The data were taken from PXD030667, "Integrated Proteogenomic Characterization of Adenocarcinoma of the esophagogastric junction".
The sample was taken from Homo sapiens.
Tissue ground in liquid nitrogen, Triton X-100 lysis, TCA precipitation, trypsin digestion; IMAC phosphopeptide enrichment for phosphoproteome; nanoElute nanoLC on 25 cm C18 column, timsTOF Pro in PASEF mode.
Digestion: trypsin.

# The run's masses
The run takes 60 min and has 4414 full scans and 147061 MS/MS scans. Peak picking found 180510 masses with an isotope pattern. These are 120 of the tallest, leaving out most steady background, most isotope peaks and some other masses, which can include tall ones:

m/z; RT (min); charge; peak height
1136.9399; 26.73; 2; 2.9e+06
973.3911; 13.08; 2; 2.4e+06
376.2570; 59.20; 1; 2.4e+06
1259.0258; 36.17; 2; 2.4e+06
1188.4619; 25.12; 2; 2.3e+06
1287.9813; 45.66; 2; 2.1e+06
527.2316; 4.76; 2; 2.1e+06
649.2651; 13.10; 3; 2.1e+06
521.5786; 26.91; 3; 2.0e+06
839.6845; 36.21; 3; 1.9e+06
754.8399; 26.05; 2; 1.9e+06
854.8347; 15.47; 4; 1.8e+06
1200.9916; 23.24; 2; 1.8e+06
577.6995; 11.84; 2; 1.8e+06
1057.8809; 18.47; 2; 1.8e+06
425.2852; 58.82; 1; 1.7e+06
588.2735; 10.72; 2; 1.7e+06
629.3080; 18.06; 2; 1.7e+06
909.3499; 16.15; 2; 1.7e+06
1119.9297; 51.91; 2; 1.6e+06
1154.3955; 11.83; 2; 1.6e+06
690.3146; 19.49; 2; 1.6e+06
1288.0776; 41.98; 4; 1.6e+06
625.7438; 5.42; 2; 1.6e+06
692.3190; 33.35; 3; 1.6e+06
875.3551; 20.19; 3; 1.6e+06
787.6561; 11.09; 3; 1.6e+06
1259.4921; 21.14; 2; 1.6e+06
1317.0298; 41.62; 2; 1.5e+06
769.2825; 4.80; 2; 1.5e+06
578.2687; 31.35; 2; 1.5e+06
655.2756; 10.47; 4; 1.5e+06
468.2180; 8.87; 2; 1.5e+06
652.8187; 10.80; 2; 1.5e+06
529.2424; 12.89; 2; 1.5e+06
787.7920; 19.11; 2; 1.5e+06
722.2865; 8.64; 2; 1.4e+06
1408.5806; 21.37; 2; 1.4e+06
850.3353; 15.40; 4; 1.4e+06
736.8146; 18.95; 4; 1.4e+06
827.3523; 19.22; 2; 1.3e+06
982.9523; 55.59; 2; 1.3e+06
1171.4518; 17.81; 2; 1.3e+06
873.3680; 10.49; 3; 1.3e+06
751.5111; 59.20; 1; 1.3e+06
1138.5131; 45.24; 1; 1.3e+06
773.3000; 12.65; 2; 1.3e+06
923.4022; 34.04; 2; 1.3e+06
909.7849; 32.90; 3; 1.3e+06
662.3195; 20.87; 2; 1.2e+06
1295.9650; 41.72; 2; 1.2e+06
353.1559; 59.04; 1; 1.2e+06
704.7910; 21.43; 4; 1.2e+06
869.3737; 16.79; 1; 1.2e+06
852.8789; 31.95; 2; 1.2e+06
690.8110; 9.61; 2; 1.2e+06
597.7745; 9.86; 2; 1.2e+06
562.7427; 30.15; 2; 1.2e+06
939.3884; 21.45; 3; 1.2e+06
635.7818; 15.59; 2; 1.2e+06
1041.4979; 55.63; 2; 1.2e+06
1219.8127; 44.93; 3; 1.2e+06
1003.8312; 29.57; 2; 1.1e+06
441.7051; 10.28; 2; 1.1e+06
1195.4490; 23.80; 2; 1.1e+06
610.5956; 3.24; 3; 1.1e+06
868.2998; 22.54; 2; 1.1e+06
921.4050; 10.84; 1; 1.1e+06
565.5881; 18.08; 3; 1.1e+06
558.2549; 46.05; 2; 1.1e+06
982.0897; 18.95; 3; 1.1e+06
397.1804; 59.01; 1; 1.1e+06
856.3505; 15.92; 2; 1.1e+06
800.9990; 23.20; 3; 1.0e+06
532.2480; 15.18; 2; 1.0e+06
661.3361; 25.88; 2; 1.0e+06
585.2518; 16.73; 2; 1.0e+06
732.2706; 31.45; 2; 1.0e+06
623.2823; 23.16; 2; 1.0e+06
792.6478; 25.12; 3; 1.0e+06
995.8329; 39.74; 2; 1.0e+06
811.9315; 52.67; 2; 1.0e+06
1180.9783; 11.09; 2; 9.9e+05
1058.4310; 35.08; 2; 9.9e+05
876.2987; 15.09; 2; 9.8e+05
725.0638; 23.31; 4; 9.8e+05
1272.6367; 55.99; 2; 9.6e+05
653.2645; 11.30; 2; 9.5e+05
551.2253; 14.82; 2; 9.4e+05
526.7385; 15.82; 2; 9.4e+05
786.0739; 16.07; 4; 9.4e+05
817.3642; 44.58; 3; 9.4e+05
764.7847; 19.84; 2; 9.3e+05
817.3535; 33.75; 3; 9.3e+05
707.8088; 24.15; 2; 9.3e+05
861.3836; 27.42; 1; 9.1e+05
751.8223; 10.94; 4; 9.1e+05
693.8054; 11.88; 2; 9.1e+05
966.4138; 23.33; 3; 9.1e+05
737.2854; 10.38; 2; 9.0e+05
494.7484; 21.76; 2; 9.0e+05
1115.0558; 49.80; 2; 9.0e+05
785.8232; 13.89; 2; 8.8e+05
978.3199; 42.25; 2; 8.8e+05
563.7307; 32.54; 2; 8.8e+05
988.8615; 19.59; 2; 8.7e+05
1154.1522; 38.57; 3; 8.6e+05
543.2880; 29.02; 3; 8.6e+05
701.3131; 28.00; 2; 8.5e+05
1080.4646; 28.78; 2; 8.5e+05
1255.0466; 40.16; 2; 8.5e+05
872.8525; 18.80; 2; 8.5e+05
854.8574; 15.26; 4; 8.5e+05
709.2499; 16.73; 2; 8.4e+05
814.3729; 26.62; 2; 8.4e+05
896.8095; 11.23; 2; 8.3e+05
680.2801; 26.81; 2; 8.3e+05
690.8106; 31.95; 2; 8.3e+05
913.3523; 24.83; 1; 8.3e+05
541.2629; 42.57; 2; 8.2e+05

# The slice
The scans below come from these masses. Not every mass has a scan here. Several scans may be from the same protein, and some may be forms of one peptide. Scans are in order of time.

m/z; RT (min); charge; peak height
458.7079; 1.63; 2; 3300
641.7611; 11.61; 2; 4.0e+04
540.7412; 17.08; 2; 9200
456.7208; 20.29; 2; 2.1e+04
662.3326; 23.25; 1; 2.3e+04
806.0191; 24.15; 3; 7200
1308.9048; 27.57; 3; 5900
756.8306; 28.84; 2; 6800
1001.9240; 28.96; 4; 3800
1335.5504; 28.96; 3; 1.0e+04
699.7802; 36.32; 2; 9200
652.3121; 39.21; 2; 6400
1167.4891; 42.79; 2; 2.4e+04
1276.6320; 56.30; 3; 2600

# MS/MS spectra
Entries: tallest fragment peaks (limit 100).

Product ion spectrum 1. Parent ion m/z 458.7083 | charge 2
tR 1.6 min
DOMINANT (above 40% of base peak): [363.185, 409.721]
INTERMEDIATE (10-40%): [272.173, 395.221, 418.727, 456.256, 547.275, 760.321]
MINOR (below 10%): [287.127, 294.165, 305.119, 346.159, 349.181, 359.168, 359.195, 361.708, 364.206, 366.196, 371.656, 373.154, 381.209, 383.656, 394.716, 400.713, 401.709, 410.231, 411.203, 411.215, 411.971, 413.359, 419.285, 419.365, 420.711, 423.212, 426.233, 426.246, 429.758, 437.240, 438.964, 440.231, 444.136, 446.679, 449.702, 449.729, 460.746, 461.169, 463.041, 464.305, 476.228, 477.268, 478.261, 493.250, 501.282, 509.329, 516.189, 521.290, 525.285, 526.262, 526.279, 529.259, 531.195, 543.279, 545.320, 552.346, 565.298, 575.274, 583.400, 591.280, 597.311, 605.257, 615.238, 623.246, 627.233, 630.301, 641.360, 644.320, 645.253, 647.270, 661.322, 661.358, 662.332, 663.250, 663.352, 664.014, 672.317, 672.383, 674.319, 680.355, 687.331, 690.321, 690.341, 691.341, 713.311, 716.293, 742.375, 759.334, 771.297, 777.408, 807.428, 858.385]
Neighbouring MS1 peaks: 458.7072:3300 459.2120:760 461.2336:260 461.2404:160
Shortlist:
* RHS[Phospho]PSPR, 60%
* other, 40%
From: Serine/arginine repetitive matrix protein 1 (SRRM1, Q8IYB3) (or a close relative), if the peptide is right
Peaks accounted for: 272.173 (y2) | 294.165 (b2) | 363.185 (b3-H3PO4) | 371.656 (b6++) | 409.721 (precursor-H3PO4++) | 444.136 (b3-NH3) | 449.702 (precursor-H2O++) | 456.256 (y4) | 461.169 (b3) | 525.285 (y5-H3PO4) | 547.275 (b5-H3PO4) | 623.246 (y5) | 627.233 (b5-H2O) | 644.320 (b6-H3PO4) | 645.253 (b5) | 662.332 (y6-H3PO4) | 760.321 (y6)

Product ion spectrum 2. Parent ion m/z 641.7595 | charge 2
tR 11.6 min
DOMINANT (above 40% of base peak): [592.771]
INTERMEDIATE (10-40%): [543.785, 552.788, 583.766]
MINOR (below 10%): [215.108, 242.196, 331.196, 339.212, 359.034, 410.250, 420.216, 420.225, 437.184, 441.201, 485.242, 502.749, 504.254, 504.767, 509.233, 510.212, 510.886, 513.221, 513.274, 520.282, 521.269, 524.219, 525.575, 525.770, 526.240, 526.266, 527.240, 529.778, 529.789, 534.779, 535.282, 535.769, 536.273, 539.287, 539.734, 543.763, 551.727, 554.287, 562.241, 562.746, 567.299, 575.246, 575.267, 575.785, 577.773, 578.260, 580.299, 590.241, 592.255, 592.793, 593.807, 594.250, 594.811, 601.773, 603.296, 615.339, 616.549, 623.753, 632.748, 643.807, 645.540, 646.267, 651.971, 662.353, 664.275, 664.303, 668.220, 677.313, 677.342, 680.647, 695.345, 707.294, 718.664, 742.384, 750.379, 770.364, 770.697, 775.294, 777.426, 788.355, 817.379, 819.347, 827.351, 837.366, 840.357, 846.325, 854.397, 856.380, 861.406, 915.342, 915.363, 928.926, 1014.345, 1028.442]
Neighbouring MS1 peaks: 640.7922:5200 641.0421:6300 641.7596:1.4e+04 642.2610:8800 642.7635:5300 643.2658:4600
Shortlist:
* RLS[Phospho]ASS[Phospho]TGSTR, 65%
* RLS[Phospho]AS[Phospho]STGSTR, 25%
Same sequence; the site is what is uncertain.
From: Breast cancer anti-estrogen resistance protein 1 (BCAR1, P56945)
Peaks accounted for under the best match: 242.196 (a2) | 339.212 (b3-H3PO4) | 410.250 (b4-H3PO4) | 420.216 (y4) | 437.184 (b3) | 521.269 (y5) | 592.771 (precursor-H3PO4++) | 632.748 (precursor-H2O++) | 664.275 (b6-H3PO4) | 677.313 (y7-H3PO4) | 775.294 (y7) | 846.325 (y8) | 915.363 (y9-H3PO4) | 1028.442 (y10-H3PO4)

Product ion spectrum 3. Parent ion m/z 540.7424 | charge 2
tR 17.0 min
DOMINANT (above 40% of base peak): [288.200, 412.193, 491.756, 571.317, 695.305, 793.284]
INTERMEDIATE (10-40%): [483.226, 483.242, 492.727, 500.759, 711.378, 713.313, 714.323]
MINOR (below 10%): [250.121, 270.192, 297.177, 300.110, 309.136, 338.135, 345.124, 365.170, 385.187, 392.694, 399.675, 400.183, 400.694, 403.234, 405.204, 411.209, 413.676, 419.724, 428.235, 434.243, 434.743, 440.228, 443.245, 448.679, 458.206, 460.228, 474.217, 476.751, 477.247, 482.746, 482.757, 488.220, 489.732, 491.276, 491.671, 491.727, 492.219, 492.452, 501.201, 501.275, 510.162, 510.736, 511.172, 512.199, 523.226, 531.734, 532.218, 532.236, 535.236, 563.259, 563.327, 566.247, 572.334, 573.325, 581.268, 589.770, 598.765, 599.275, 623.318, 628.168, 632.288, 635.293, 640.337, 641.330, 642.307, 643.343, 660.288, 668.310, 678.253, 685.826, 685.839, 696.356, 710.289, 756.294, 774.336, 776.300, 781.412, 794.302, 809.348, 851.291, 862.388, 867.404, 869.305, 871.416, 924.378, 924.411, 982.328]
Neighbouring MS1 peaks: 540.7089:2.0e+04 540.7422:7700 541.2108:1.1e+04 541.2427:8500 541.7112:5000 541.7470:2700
Shortlist:
* DRAS[Phospho]PADLR, 99%
From: E3 ubiquitin-protein ligase TRIM35 (TRIM35, Q9UPQ4)
Peaks accounted for: 270.192 (y2-H2O) | 288.200 (y2) | 403.234 (y3) | 412.193 (b4-H3PO4) | 434.243 (y8-H3PO4++) | 474.217 (y8-H2O++) | 483.226 (y8++) | 491.756 (precursor-H3PO4++) | 510.162 (b4) | 531.734 (precursor-H2O++) | 532.236 (precursor-NH3++) | 571.317 (y5) | 640.337 (y6-H3PO4) | 678.253 (b6) | 695.305 (b7-H3PO4) | 711.378 (y7-H3PO4) | 793.284 (b7) | 809.348 (y7)

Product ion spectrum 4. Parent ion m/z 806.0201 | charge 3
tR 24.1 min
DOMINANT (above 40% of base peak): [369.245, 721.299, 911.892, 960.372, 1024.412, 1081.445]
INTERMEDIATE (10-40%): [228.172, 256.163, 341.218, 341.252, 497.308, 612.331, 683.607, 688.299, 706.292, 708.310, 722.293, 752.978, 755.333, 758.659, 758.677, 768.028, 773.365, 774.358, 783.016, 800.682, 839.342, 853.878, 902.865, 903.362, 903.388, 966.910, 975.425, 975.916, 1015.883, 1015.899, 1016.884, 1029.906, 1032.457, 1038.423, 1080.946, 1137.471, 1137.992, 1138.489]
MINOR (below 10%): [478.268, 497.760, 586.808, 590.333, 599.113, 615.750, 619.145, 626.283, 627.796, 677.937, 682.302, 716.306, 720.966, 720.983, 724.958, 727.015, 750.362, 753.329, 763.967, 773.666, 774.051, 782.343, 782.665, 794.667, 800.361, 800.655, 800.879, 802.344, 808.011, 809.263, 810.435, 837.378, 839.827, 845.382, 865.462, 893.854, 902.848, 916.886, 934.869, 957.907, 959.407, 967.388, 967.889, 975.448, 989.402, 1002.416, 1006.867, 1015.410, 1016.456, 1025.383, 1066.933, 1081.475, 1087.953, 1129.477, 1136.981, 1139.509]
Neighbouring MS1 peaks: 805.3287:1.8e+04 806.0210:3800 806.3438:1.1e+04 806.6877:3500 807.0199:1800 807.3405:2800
Shortlist: unassigned

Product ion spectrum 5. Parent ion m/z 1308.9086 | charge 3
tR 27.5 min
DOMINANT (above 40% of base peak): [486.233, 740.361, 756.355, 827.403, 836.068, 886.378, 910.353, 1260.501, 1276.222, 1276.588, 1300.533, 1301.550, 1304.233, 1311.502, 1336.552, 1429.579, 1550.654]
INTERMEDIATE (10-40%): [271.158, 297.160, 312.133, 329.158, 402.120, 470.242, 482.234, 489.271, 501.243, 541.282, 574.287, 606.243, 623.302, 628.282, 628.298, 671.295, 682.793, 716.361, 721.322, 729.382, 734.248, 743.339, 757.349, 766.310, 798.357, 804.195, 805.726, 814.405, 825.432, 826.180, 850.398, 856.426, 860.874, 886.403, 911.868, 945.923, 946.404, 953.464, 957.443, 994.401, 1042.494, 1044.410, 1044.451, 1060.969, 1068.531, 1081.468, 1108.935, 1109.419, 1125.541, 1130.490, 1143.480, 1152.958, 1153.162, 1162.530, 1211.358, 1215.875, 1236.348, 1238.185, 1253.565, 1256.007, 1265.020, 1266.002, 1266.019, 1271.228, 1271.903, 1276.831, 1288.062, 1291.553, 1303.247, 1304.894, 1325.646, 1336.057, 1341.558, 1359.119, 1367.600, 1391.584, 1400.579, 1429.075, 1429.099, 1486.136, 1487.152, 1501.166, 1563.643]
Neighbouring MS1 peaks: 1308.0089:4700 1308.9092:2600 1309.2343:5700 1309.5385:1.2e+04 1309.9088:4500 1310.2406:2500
Shortlist:
* AAAGAQASQAQLGEAAGPASETPAGTES[Phospho]PHSSASPC[Carbamidomethyl]QEHK, 80%
* other, 20%
From: Hepatocyte nuclear factor 3-beta (FOXA2, Q9Y261), if the peptide is right
Peaks accounted for: 402.120 (int(S[Phospho]PH)) | 470.242 (b6) | 541.282 (b7) | 628.298 (b8) | 682.793 (y12++) | 756.355 (b9) | 766.310 (y13++) | 798.357 (y6) | 827.403 (b10) | 860.874 (y16-H3PO4++) | 1044.410 (y19++) | 1068.531 (b12) | 1108.935 (y20++) | 1130.490 (y10) | 1143.480 (y21-H2O++) | 1256.007 (y24-H2O++) | 1265.020 (y24++) | 1291.553 (y25-H2O++) | 1300.533 (y25++) | 1303.247 (precursor-NH3+++) | 1325.646 (b15) | 1336.057 (y26++) | 1336.552 (y26++ isotope) | 1391.584 (y27-H2O++) | 1400.579 (y27++) | 1429.099 (y28++)

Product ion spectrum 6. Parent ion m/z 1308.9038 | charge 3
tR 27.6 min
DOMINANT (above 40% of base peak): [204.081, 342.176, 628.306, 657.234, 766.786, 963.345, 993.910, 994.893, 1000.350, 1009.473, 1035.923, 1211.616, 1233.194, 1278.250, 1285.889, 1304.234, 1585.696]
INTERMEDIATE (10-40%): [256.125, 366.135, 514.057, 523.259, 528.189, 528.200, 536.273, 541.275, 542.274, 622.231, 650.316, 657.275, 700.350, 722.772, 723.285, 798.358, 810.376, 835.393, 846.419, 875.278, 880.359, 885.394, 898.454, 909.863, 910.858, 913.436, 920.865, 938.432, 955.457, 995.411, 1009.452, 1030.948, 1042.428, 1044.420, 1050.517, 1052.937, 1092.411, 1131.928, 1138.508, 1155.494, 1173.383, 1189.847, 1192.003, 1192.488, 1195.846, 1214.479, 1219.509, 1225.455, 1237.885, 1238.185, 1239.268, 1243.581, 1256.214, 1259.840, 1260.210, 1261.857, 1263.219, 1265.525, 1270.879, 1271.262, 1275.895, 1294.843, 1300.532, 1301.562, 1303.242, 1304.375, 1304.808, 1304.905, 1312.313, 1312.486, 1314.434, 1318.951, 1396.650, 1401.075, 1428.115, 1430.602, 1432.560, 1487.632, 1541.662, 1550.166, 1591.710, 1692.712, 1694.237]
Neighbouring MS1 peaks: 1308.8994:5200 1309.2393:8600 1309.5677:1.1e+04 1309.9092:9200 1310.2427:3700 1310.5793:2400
Shortlist:
* AAAGAQASQAQLGEAAGPASETPAGTES[Phospho]PHSSASPC[Carbamidomethyl]QEHK, 60%
* AAAGAQASQAQLGEAAGPASETPAGTESPHS[Phospho]SASPC[Carbamidomethyl]QEHK, 10%
* AAAGAQASQAQLGEAAGPASETPAGTESPHSS[Phospho]ASPC[Carbamidomethyl]QEHK, 10%
* AAAGAQASQAQLGEAAGPASETPAGTESPHSSAS[Phospho]PC[Carbamidomethyl]QEHK, 5%
* other, 15%
Same sequence; the site is what is uncertain.
From: Hepatocyte nuclear factor 3-beta (FOXA2, Q9Y261)
Peaks accounted for under the best match: 342.176 (b5) | 523.259 (b7-H2O) | 541.275 (b7) | 628.306 (b8) | 798.358 (y6) | 810.376 (b10-NH3) | 885.394 (y7) | 909.863 (y16++) | 938.432 (b11-NH3) | 955.457 (b11) | 993.910 (y18++) | 1035.923 (y19-NH3++) | 1044.420 (y19++) | 1050.517 (b12-H2O) | 1300.532 (y25++) | 1303.242 (precursor-NH3+++) | 1692.712 (b36++)

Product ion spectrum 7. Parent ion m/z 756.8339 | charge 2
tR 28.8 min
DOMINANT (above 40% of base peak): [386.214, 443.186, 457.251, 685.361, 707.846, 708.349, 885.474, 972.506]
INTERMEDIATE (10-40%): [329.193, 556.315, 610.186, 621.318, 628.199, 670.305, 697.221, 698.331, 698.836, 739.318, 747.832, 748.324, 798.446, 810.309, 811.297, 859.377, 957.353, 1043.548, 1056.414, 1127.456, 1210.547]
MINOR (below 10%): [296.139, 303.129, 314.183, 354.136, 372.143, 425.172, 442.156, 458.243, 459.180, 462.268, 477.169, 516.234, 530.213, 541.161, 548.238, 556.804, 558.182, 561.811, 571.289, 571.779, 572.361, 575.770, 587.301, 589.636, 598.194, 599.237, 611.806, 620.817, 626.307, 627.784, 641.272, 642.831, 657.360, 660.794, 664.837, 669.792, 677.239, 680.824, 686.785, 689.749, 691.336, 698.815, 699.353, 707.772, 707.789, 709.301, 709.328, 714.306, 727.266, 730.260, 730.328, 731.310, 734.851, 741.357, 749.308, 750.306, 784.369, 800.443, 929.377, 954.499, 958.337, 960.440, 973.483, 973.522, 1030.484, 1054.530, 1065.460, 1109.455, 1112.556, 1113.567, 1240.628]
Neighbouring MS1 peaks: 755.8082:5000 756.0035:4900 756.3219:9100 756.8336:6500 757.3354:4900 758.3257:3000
Shortlist:
* SSQS[Phospho]ASSLEVAGPGR, 99%
From: Breast cancer anti-estrogen resistance protein 1 (BCAR1, P56945)
Peaks accounted for: 303.129 (b3) | 329.193 (y3) | 386.214 (y4) | 443.186 (b5-H3PO4) | 457.251 (y5) | 530.213 (b6-H3PO4) | 541.161 (b5) | 556.315 (y6) | 610.186 (b6-H2O) | 620.817 (y13-H3PO4++) | 628.199 (b6) | 660.794 (y13-H2O++) | 685.361 (y7) | 697.221 (b7-H2O) | 707.846 (precursor-H3PO4++) | 708.349 (precursor-H3PO4++ isotope) | 730.328 (b8-H3PO4) | 747.832 (precursor-H2O++) | 748.324 (precursor-NH3++) | 798.446 (y8) | 810.309 (b8-H2O) | 859.377 (b9-H3PO4) | 885.474 (y9) | 954.499 (y10-H2O) | 957.353 (b9) | 972.506 (y10) | 1043.548 (y11) | 1056.414 (b10) | 1109.455 (b11-H2O) | 1112.556 (y12-H3PO4) | 1113.567 (y12-H3PO4 isotope) | 1127.456 (b11) | 1210.547 (y12) | 1240.628 (y13-H3PO4)

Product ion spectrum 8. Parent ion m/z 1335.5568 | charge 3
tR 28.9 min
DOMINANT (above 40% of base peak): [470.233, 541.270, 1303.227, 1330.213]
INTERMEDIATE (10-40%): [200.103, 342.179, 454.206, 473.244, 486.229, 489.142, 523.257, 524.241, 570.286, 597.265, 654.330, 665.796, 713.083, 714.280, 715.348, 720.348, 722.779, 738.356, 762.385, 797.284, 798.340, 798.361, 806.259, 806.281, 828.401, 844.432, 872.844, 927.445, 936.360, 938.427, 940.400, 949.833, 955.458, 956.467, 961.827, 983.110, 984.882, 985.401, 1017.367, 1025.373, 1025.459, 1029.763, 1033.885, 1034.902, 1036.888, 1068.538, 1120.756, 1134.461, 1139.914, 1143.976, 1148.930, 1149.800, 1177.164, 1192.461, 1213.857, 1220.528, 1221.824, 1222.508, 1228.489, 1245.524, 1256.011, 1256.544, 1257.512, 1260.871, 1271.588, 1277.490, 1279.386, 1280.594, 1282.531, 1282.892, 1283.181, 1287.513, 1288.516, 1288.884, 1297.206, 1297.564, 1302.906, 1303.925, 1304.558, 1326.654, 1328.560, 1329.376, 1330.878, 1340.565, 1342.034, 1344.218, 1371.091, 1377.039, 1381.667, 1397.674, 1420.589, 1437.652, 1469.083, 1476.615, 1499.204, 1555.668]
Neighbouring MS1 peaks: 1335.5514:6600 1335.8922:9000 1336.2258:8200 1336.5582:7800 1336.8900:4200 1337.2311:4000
Shortlist:
* AAAGAQASQAQLGEAAGPASETPAGTES[Phospho]PHSSAS[Phospho]PC[Carbamidomethyl]QEHK, 60%
* AAAGAQASQAQLGEAAGPASETPAGTES[Phospho]PHSS[Phospho]ASPC[Carbamidomethyl]QEHK, 10%
* AAAGAQASQAQLGEAAGPASETPAGTESPHS[Phospho]SAS[Phospho]PC[Carbamidomethyl]QEHK, 5%
* AAAGAQASQAQLGEAAGPASETPAGTESPHSS[Phospho]AS[Phospho]PC[Carbamidomethyl]QEHK, 5%
* other, 20%
Same sequence; the site is what is uncertain.
From: Hepatocyte nuclear factor 3-beta (FOXA2, Q9Y261), if the peptide is right
Peaks accounted for under the best match: 200.103 (int(AAG)) | 342.179 (b5) | 470.233 (b6) | 523.257 (b7-H2O) | 524.241 (b7-NH3) | 541.270 (b7) | 714.280 (y12-NH3++) | 722.779 (y12++) | 738.356 (b9-H2O) | 797.284 (y13-H2O++) | 798.361 (y6) | 806.281 (y13++) | 936.360 (y17-H3PO4++) | 938.427 (b11-NH3) | 949.833 (y16++) | 955.458 (b11) | 956.467 (b11 isotope) | 984.882 (y18-H3PO4++) | 1025.373 (y18-NH3++) | 1025.459 (y9-H3PO4) | 1033.885 (y18++) | 1068.538 (b12) | 1139.914 (y20-H2O++) | 1148.930 (y20++) | 1192.461 (y21++) | 1256.011 (y24-H3PO4++) | 1302.906 (precursor-H3PO4+++) | 1469.083 (y28++) | 1476.615 (b32-NH3++)

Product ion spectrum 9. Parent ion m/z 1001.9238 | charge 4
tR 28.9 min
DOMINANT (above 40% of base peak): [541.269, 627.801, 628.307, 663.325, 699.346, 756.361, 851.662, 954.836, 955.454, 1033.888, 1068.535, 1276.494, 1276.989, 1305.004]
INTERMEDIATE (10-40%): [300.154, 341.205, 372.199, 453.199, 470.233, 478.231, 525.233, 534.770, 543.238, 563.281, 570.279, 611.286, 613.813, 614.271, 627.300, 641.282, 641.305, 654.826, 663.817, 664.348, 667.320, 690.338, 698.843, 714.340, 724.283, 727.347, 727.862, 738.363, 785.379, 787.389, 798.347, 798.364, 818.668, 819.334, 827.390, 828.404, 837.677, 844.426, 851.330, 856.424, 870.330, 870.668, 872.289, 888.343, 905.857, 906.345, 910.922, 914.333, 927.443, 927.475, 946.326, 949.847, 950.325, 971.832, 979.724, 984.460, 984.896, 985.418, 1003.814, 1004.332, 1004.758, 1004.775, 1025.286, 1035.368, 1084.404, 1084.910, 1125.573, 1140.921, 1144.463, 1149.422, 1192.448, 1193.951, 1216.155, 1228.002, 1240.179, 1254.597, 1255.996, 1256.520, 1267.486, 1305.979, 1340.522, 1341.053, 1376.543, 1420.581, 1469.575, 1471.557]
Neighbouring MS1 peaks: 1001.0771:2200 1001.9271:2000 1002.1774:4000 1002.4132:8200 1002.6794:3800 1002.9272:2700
Shortlist:
* AAAGAQASQAQLGEAAGPASETPAGTES[Phospho]PHSSAS[Phospho]PC[Carbamidomethyl]QEHK, 45%
* AAAGAQASQAQLGEAAGPASETPAGTES[Phospho]PHSS[Phospho]ASPC[Carbamidomethyl]QEHK, 10%
* AAAGAQASQAQLGEAAGPASETPAGTESPHSS[Phospho]AS[Phospho]PC[Carbamidomethyl]QEHK, 5%
* AAAGAQASQAQLGEAAGPASETPAGT[Phospho]ESPHSSAS[Phospho]PC[Carbamidomethyl]QEHK, 5%
* other, 35%
Same sequence; the site is what is uncertain.
From: Hepatocyte nuclear factor 3-beta (FOXA2, Q9Y261), if the peptide is right
Peaks accounted for under the best match: 300.154 (int(LGE)) | 470.233 (b6) | 541.269 (b7) | 611.286 (b8-NH3) | 628.307 (b8) | 738.363 (b9-H2O) | 756.361 (b9) | 798.364 (y6) | 827.390 (b10) | 851.330 (y23+++) | 851.662 (y23+++ isotope) | 870.330 (y24+++) | 870.668 (y24+++ isotope) | 949.847 (y16++) | 955.454 (b11) | 979.724 (y28+++) | 984.896 (y18-H3PO4++) | 1033.888 (y18++) | 1068.535 (b12) | 1084.404 (y19++) | 1084.910 (y19++ isotope) | 1125.573 (b13) | 1192.448 (y21++) | 1254.597 (b14) | 1255.996 (y24-H3PO4++) | 1267.486 (y23-H2O++) | 1276.494 (y23++) | 1276.989 (y23++ isotope) | 1305.004 (y24++) | 1340.522 (y25++)

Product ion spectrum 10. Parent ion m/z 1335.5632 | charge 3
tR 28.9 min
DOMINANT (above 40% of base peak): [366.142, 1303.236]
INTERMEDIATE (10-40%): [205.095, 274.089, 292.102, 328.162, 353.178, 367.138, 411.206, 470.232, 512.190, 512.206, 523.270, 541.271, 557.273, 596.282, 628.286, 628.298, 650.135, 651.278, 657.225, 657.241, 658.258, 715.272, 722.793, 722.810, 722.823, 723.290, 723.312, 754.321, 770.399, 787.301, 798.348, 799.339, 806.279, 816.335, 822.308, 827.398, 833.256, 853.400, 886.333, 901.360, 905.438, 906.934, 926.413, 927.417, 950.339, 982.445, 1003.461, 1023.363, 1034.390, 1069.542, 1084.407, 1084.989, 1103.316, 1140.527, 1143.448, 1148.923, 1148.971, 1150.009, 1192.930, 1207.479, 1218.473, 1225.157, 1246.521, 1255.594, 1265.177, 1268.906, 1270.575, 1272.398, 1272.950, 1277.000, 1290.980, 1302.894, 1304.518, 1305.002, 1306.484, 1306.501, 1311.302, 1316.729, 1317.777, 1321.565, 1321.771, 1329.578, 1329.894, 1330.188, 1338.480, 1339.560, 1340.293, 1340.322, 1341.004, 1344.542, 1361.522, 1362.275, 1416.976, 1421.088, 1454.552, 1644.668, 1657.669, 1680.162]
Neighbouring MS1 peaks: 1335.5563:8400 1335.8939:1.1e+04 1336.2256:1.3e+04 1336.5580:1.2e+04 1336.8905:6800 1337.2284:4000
Shortlist:
* AAAGAQASQAQLGEAAGPASETPAGTES[Phospho]PHSSAS[Phospho]PC[Carbamidomethyl]QEHK, 40%
* AAAGAQASQAQLGEAAGPASETPAGTES[Phospho]PHSS[Phospho]ASPC[Carbamidomethyl]QEHK, 10%
* AAAGAQASQAQLGEAAGPASETPAGTESPHS[Phospho]SAS[Phospho]PC[Carbamidomethyl]QEHK, 10%
* AAAGAQASQAQLGEAAGPASETPAGTES[Phospho]PHS[Phospho]SASPC[Carbamidomethyl]QEHK, 10%
* other, 30%
Same sequence; the site is what is uncertain.
From: Hepatocyte nuclear factor 3-beta (FOXA2, Q9Y261), if the peptide is right
Peaks accounted for under the best match: 470.232 (b6) | 523.270 (b7-H2O) | 541.271 (b7) | 628.298 (b8) | 722.793 (y12++) | 723.290 (y12++ isotope) | 798.348 (y6) | 806.279 (y13++) | 827.398 (b10) | 1084.407 (y19++) | 1143.448 (y21-H3PO4++) | 1148.923 (y20++) | 1302.894 (precursor-H3PO4+++) | 1303.236 (precursor-H3PO4+++ isotope) | 1305.002 (y24++) | 1329.578 (precursor-H2O+++) | 1329.894 (precursor-NH3+++) | 1680.162 (y32-H2O++)

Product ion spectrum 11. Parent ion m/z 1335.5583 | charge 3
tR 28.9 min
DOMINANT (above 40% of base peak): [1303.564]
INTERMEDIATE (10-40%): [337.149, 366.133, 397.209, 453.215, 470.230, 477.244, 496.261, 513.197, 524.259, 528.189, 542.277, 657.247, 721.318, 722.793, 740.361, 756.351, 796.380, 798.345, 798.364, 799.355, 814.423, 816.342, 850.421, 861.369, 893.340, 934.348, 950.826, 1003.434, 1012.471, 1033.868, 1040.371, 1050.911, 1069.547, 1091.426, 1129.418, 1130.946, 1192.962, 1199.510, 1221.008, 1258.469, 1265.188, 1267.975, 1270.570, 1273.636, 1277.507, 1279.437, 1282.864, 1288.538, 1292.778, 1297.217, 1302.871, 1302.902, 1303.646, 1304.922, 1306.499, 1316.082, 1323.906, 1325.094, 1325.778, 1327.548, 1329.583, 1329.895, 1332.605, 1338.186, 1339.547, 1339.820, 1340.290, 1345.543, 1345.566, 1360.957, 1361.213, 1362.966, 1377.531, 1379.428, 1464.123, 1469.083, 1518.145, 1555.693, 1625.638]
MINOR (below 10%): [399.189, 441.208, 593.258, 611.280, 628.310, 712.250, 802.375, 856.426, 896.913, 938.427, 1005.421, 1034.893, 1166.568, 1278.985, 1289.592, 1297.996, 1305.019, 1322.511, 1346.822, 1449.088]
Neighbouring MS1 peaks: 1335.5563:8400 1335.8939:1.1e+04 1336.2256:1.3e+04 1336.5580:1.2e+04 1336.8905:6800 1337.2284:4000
Shortlist:
* AAAGAQASQAQLGEAAGPASETPAGTES[Phospho]PHSSAS[Phospho]PC[Carbamidomethyl]QEHK, 30%
* AAAGAQASQAQLGEAAGPASET[Phospho]PAGTESPHSSAS[Phospho]PC[Carbamidomethyl]QEHK, 5%
* other, 65%
Same sequence; the site is what is uncertain.
From: Hepatocyte nuclear factor 3-beta (FOXA2, Q9Y261), if the peptide is right
Peaks accounted for under the best match: 453.215 (b6-NH3) | 470.230 (b6) | 524.259 (b7-NH3) | 611.280 (b8-NH3) | 628.310 (b8) | 722.793 (y12++) | 798.364 (y6) | 938.427 (b11-NH3) | 1267.975 (y23-NH3++) | 1302.902 (precursor-H3PO4+++) | 1305.019 (y24++) | 1329.583 (precursor-H2O+++) | 1329.895 (precursor-NH3+++) | 1469.083 (y28++)

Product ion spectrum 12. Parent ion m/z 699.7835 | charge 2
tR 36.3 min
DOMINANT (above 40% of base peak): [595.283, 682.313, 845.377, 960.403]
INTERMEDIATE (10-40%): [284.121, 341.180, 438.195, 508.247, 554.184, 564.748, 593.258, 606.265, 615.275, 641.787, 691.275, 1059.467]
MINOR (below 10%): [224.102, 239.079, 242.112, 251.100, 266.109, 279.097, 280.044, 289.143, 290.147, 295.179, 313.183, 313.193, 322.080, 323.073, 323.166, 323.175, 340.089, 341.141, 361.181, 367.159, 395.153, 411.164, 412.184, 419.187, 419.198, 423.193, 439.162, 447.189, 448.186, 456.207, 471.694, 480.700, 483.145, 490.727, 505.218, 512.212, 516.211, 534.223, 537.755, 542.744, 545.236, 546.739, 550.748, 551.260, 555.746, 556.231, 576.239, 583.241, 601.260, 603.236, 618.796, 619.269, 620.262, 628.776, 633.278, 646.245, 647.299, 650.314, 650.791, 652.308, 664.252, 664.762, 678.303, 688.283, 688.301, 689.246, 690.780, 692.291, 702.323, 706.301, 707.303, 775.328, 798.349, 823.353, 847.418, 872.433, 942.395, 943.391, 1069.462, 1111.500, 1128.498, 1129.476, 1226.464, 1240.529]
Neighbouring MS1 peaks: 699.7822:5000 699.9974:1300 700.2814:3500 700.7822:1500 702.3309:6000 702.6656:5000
Shortlist:
* ATS[Phospho]VDYSSFADR, 98%
From: Isoform 2 of C2 domain-containing protein 5 (C2CD5, Q86YS7-2)
Peaks accounted for: 242.112 (b3-H3PO4) | 251.100 (int(YS)) | 279.097 (int(DY)) | 290.147 (y2) | 322.080 (b3-H2O) | 340.089 (b3) | 341.180 (b4-H3PO4) | 361.181 (y3) | 411.164 (a4) | 423.193 (y7++) | 439.162 (b4) | 456.207 (b5-H3PO4) | 471.694 (y8-H2O++) | 480.700 (y8++) | 483.145 (int(TS[Phospho]VD)) | 508.247 (y4) | 554.184 (b5) | 564.748 (y10-H3PO4++) | 595.283 (y5) | 615.275 (y11-H3PO4++) | 619.269 (b6-H3PO4) | 650.791 (precursor-H3PO4++) | 664.252 (y11++) | 682.313 (y6) | 690.780 (precursor-H2O++) | 691.275 (precursor-NH3++) | 706.301 (b7-H3PO4) | 845.377 (y7) | 942.395 (y8-H2O) | 943.391 (y8-NH3) | 960.403 (y8) | 1059.467 (y9) | 1128.498 (y10-H3PO4) | 1226.464 (y10)

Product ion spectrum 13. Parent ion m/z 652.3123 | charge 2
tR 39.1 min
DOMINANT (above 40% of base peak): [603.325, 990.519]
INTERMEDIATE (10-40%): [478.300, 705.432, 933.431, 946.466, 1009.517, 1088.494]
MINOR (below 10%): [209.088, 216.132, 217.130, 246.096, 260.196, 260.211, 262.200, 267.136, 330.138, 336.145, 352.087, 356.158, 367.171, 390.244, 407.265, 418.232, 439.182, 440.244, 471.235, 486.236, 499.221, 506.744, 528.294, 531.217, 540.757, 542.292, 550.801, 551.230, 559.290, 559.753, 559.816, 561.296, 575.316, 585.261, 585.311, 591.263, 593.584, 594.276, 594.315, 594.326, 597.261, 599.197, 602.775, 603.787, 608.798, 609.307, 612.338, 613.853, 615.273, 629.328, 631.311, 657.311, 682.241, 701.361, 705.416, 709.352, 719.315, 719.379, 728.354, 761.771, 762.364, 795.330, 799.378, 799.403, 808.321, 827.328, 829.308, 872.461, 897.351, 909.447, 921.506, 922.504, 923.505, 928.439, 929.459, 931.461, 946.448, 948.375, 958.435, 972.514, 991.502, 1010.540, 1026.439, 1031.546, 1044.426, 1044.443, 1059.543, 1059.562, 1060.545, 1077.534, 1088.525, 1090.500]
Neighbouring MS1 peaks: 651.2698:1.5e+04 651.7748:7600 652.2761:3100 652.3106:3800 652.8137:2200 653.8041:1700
Shortlist:
* SKS[Phospho]TDNLAFLK, 90%
* SKST[Phospho]DNLAFLK, 5%
Same sequence; the site is what is uncertain.
From: Isoform 6 of Spermatogenesis-associated protein 13 (SPATA13, Q96N96-6)
Peaks accounted for under the best match: 216.132 (b2) | 260.196 (y2) | 390.244 (y3-NH3) | 407.265 (y3) | 478.300 (y4) | 559.816 (y10-H3PO4++) | 599.197 (b5) | 603.325 (precursor-H3PO4++) | 608.798 (y10++) | 615.273 (b6-H3PO4) | 705.432 (y6) | 728.354 (b7-H3PO4) | 799.403 (b8-H3PO4) | 808.321 (b7-H2O) | 921.506 (y8) | 946.466 (b9-H3PO4) | 990.519 (y9-H3PO4) | 1026.439 (b9-H2O) | 1044.443 (b9) | 1059.543 (b10-H3PO4) | 1088.494 (y9)

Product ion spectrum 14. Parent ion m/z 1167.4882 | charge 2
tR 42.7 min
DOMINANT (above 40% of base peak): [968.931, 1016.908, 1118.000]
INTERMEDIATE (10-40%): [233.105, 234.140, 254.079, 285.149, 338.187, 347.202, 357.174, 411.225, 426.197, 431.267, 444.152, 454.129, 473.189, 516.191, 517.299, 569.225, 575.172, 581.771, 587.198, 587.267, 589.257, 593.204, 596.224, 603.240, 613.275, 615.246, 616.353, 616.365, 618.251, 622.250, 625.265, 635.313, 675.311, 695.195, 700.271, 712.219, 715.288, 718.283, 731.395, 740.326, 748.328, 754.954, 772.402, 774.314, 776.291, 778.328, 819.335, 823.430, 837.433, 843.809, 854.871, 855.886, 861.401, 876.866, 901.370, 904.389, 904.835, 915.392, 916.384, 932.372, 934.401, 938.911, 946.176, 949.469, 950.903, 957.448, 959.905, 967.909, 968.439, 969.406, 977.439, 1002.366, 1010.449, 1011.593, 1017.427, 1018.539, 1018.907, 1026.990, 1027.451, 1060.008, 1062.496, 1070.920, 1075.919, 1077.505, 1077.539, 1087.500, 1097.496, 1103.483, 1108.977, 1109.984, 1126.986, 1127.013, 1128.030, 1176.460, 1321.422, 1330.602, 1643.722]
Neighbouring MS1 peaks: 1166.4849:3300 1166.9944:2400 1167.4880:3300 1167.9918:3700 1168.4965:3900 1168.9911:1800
Shortlist:
* S[Phospho]NSLDDSTEEVQSMDVSPVSK, 85%
* other, 15%
From: MAP7 domain-containing protein 2 (MAP7D2, Q96T17)
Peaks accounted for: 517.299 (y5) | 616.365 (y6) | 695.195 (b6-NH3) | 712.219 (b6) | 731.395 (y7) | 949.469 (y9)

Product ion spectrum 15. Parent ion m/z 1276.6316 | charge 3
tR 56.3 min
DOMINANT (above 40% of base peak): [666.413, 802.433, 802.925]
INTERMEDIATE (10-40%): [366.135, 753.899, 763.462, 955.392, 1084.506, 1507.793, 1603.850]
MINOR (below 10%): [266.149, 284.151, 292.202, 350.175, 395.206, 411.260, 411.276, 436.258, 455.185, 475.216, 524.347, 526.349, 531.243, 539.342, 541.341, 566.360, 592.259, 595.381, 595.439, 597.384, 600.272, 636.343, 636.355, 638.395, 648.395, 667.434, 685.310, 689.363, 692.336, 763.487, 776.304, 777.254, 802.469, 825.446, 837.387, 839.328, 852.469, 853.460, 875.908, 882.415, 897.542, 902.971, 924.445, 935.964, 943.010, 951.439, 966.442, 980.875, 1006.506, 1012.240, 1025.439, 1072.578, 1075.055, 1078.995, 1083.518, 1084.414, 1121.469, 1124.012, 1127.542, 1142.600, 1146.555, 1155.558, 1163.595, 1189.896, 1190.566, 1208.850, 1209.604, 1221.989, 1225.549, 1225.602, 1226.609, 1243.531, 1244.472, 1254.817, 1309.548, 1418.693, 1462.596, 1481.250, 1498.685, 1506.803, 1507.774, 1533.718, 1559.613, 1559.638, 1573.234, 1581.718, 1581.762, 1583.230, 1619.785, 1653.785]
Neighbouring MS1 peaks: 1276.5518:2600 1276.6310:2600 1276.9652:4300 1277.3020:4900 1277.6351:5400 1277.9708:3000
Shortlist:
* TPLVLAAPPPDS[Phospho]PPAEDVYDVPPPAPDLYDVPPGLR, 45%
* TPLVLAAPPPDSPPAEDVY[Phospho]DVPPPAPDLYDVPPGLR, 15%
* other, 40%
Same sequence; the site is what is uncertain.
From: Breast cancer anti-estrogen resistance protein 1 (BCAR1, P56945), if the peptide is right
Peaks accounted for under the best match: 266.149 (int(APP)) | 411.260 (b4) | 475.216 (int(YDVP)) | 524.347 (b5) | 595.381 (b6) | 638.395 (y6) | 666.413 (b7) | 753.899 (y14++) | 763.462 (b8) | 802.433 (y15++) | 1506.803 (y14) | 1573.234 (y29-NH3++) | 1581.718 (y29++) | 1603.850 (y15)

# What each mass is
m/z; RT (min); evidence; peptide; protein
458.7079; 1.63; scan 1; RHS[Phospho]PSPR (uncertain); SRRM1 (or a close relative), if the peptide is right
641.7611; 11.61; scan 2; RLS[Phospho]ASS[Phospho]TGSTR (site uncertain); BCAR1
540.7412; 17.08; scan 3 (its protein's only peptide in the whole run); DRAS[Phospho]PADLR; TRIM35 (rests on one peptide)
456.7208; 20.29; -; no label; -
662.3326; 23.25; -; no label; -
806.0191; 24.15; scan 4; no label; -
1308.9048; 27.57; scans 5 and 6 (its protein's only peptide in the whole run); AAAGAQASQAQLGEAAGPASETPAGTES[Phospho]PHSSASPC[Carbamidomethyl]QEHK (uncertain); FOXA2, if the peptide is right (rests on one peptide)
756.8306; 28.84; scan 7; SSQS[Phospho]ASSLEVAGPGR; BCAR1
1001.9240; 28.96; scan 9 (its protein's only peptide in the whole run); AAAGAQASQAQLGEAAGPASETPAGTES[Phospho]PHSSAS[Phospho]PC[Carbamidomethyl]QEHK (only a guess); FOXA2, if the peptide is right (rests on one peptide)
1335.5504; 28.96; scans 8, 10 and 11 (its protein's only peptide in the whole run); AAAGAQASQAQLGEAAGPASETPAGTES[Phospho]PHSSAS[Phospho]PC[Carbamidomethyl]QEHK (uncertain); FOXA2, if the peptide is right (rests on one peptide)
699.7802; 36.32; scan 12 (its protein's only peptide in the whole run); ATS[Phospho]VDYSSFADR; C2CD5 (rests on one peptide)
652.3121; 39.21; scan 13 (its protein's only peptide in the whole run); SKS[Phospho]TDNLAFLK (site uncertain); SPATA13 (rests on one peptide)
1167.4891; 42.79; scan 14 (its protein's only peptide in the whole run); S[Phospho]NSLDDSTEEVQSMDVSPVSK; MAP7D2 (rests on one peptide)
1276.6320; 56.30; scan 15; TPLVLAAPPPDS[Phospho]PPAEDVYDVPPPAPDLYDVPPGLR (only a guess); BCAR1, if the peptide is right

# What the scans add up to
- Scans 2 and 7: 2 peptides of Breast cancer anti-estrogen resistance protein 1 (BCAR1, P56945). These scans cover residues 426-451 of its 870 residues. Scan 15 may belong here too.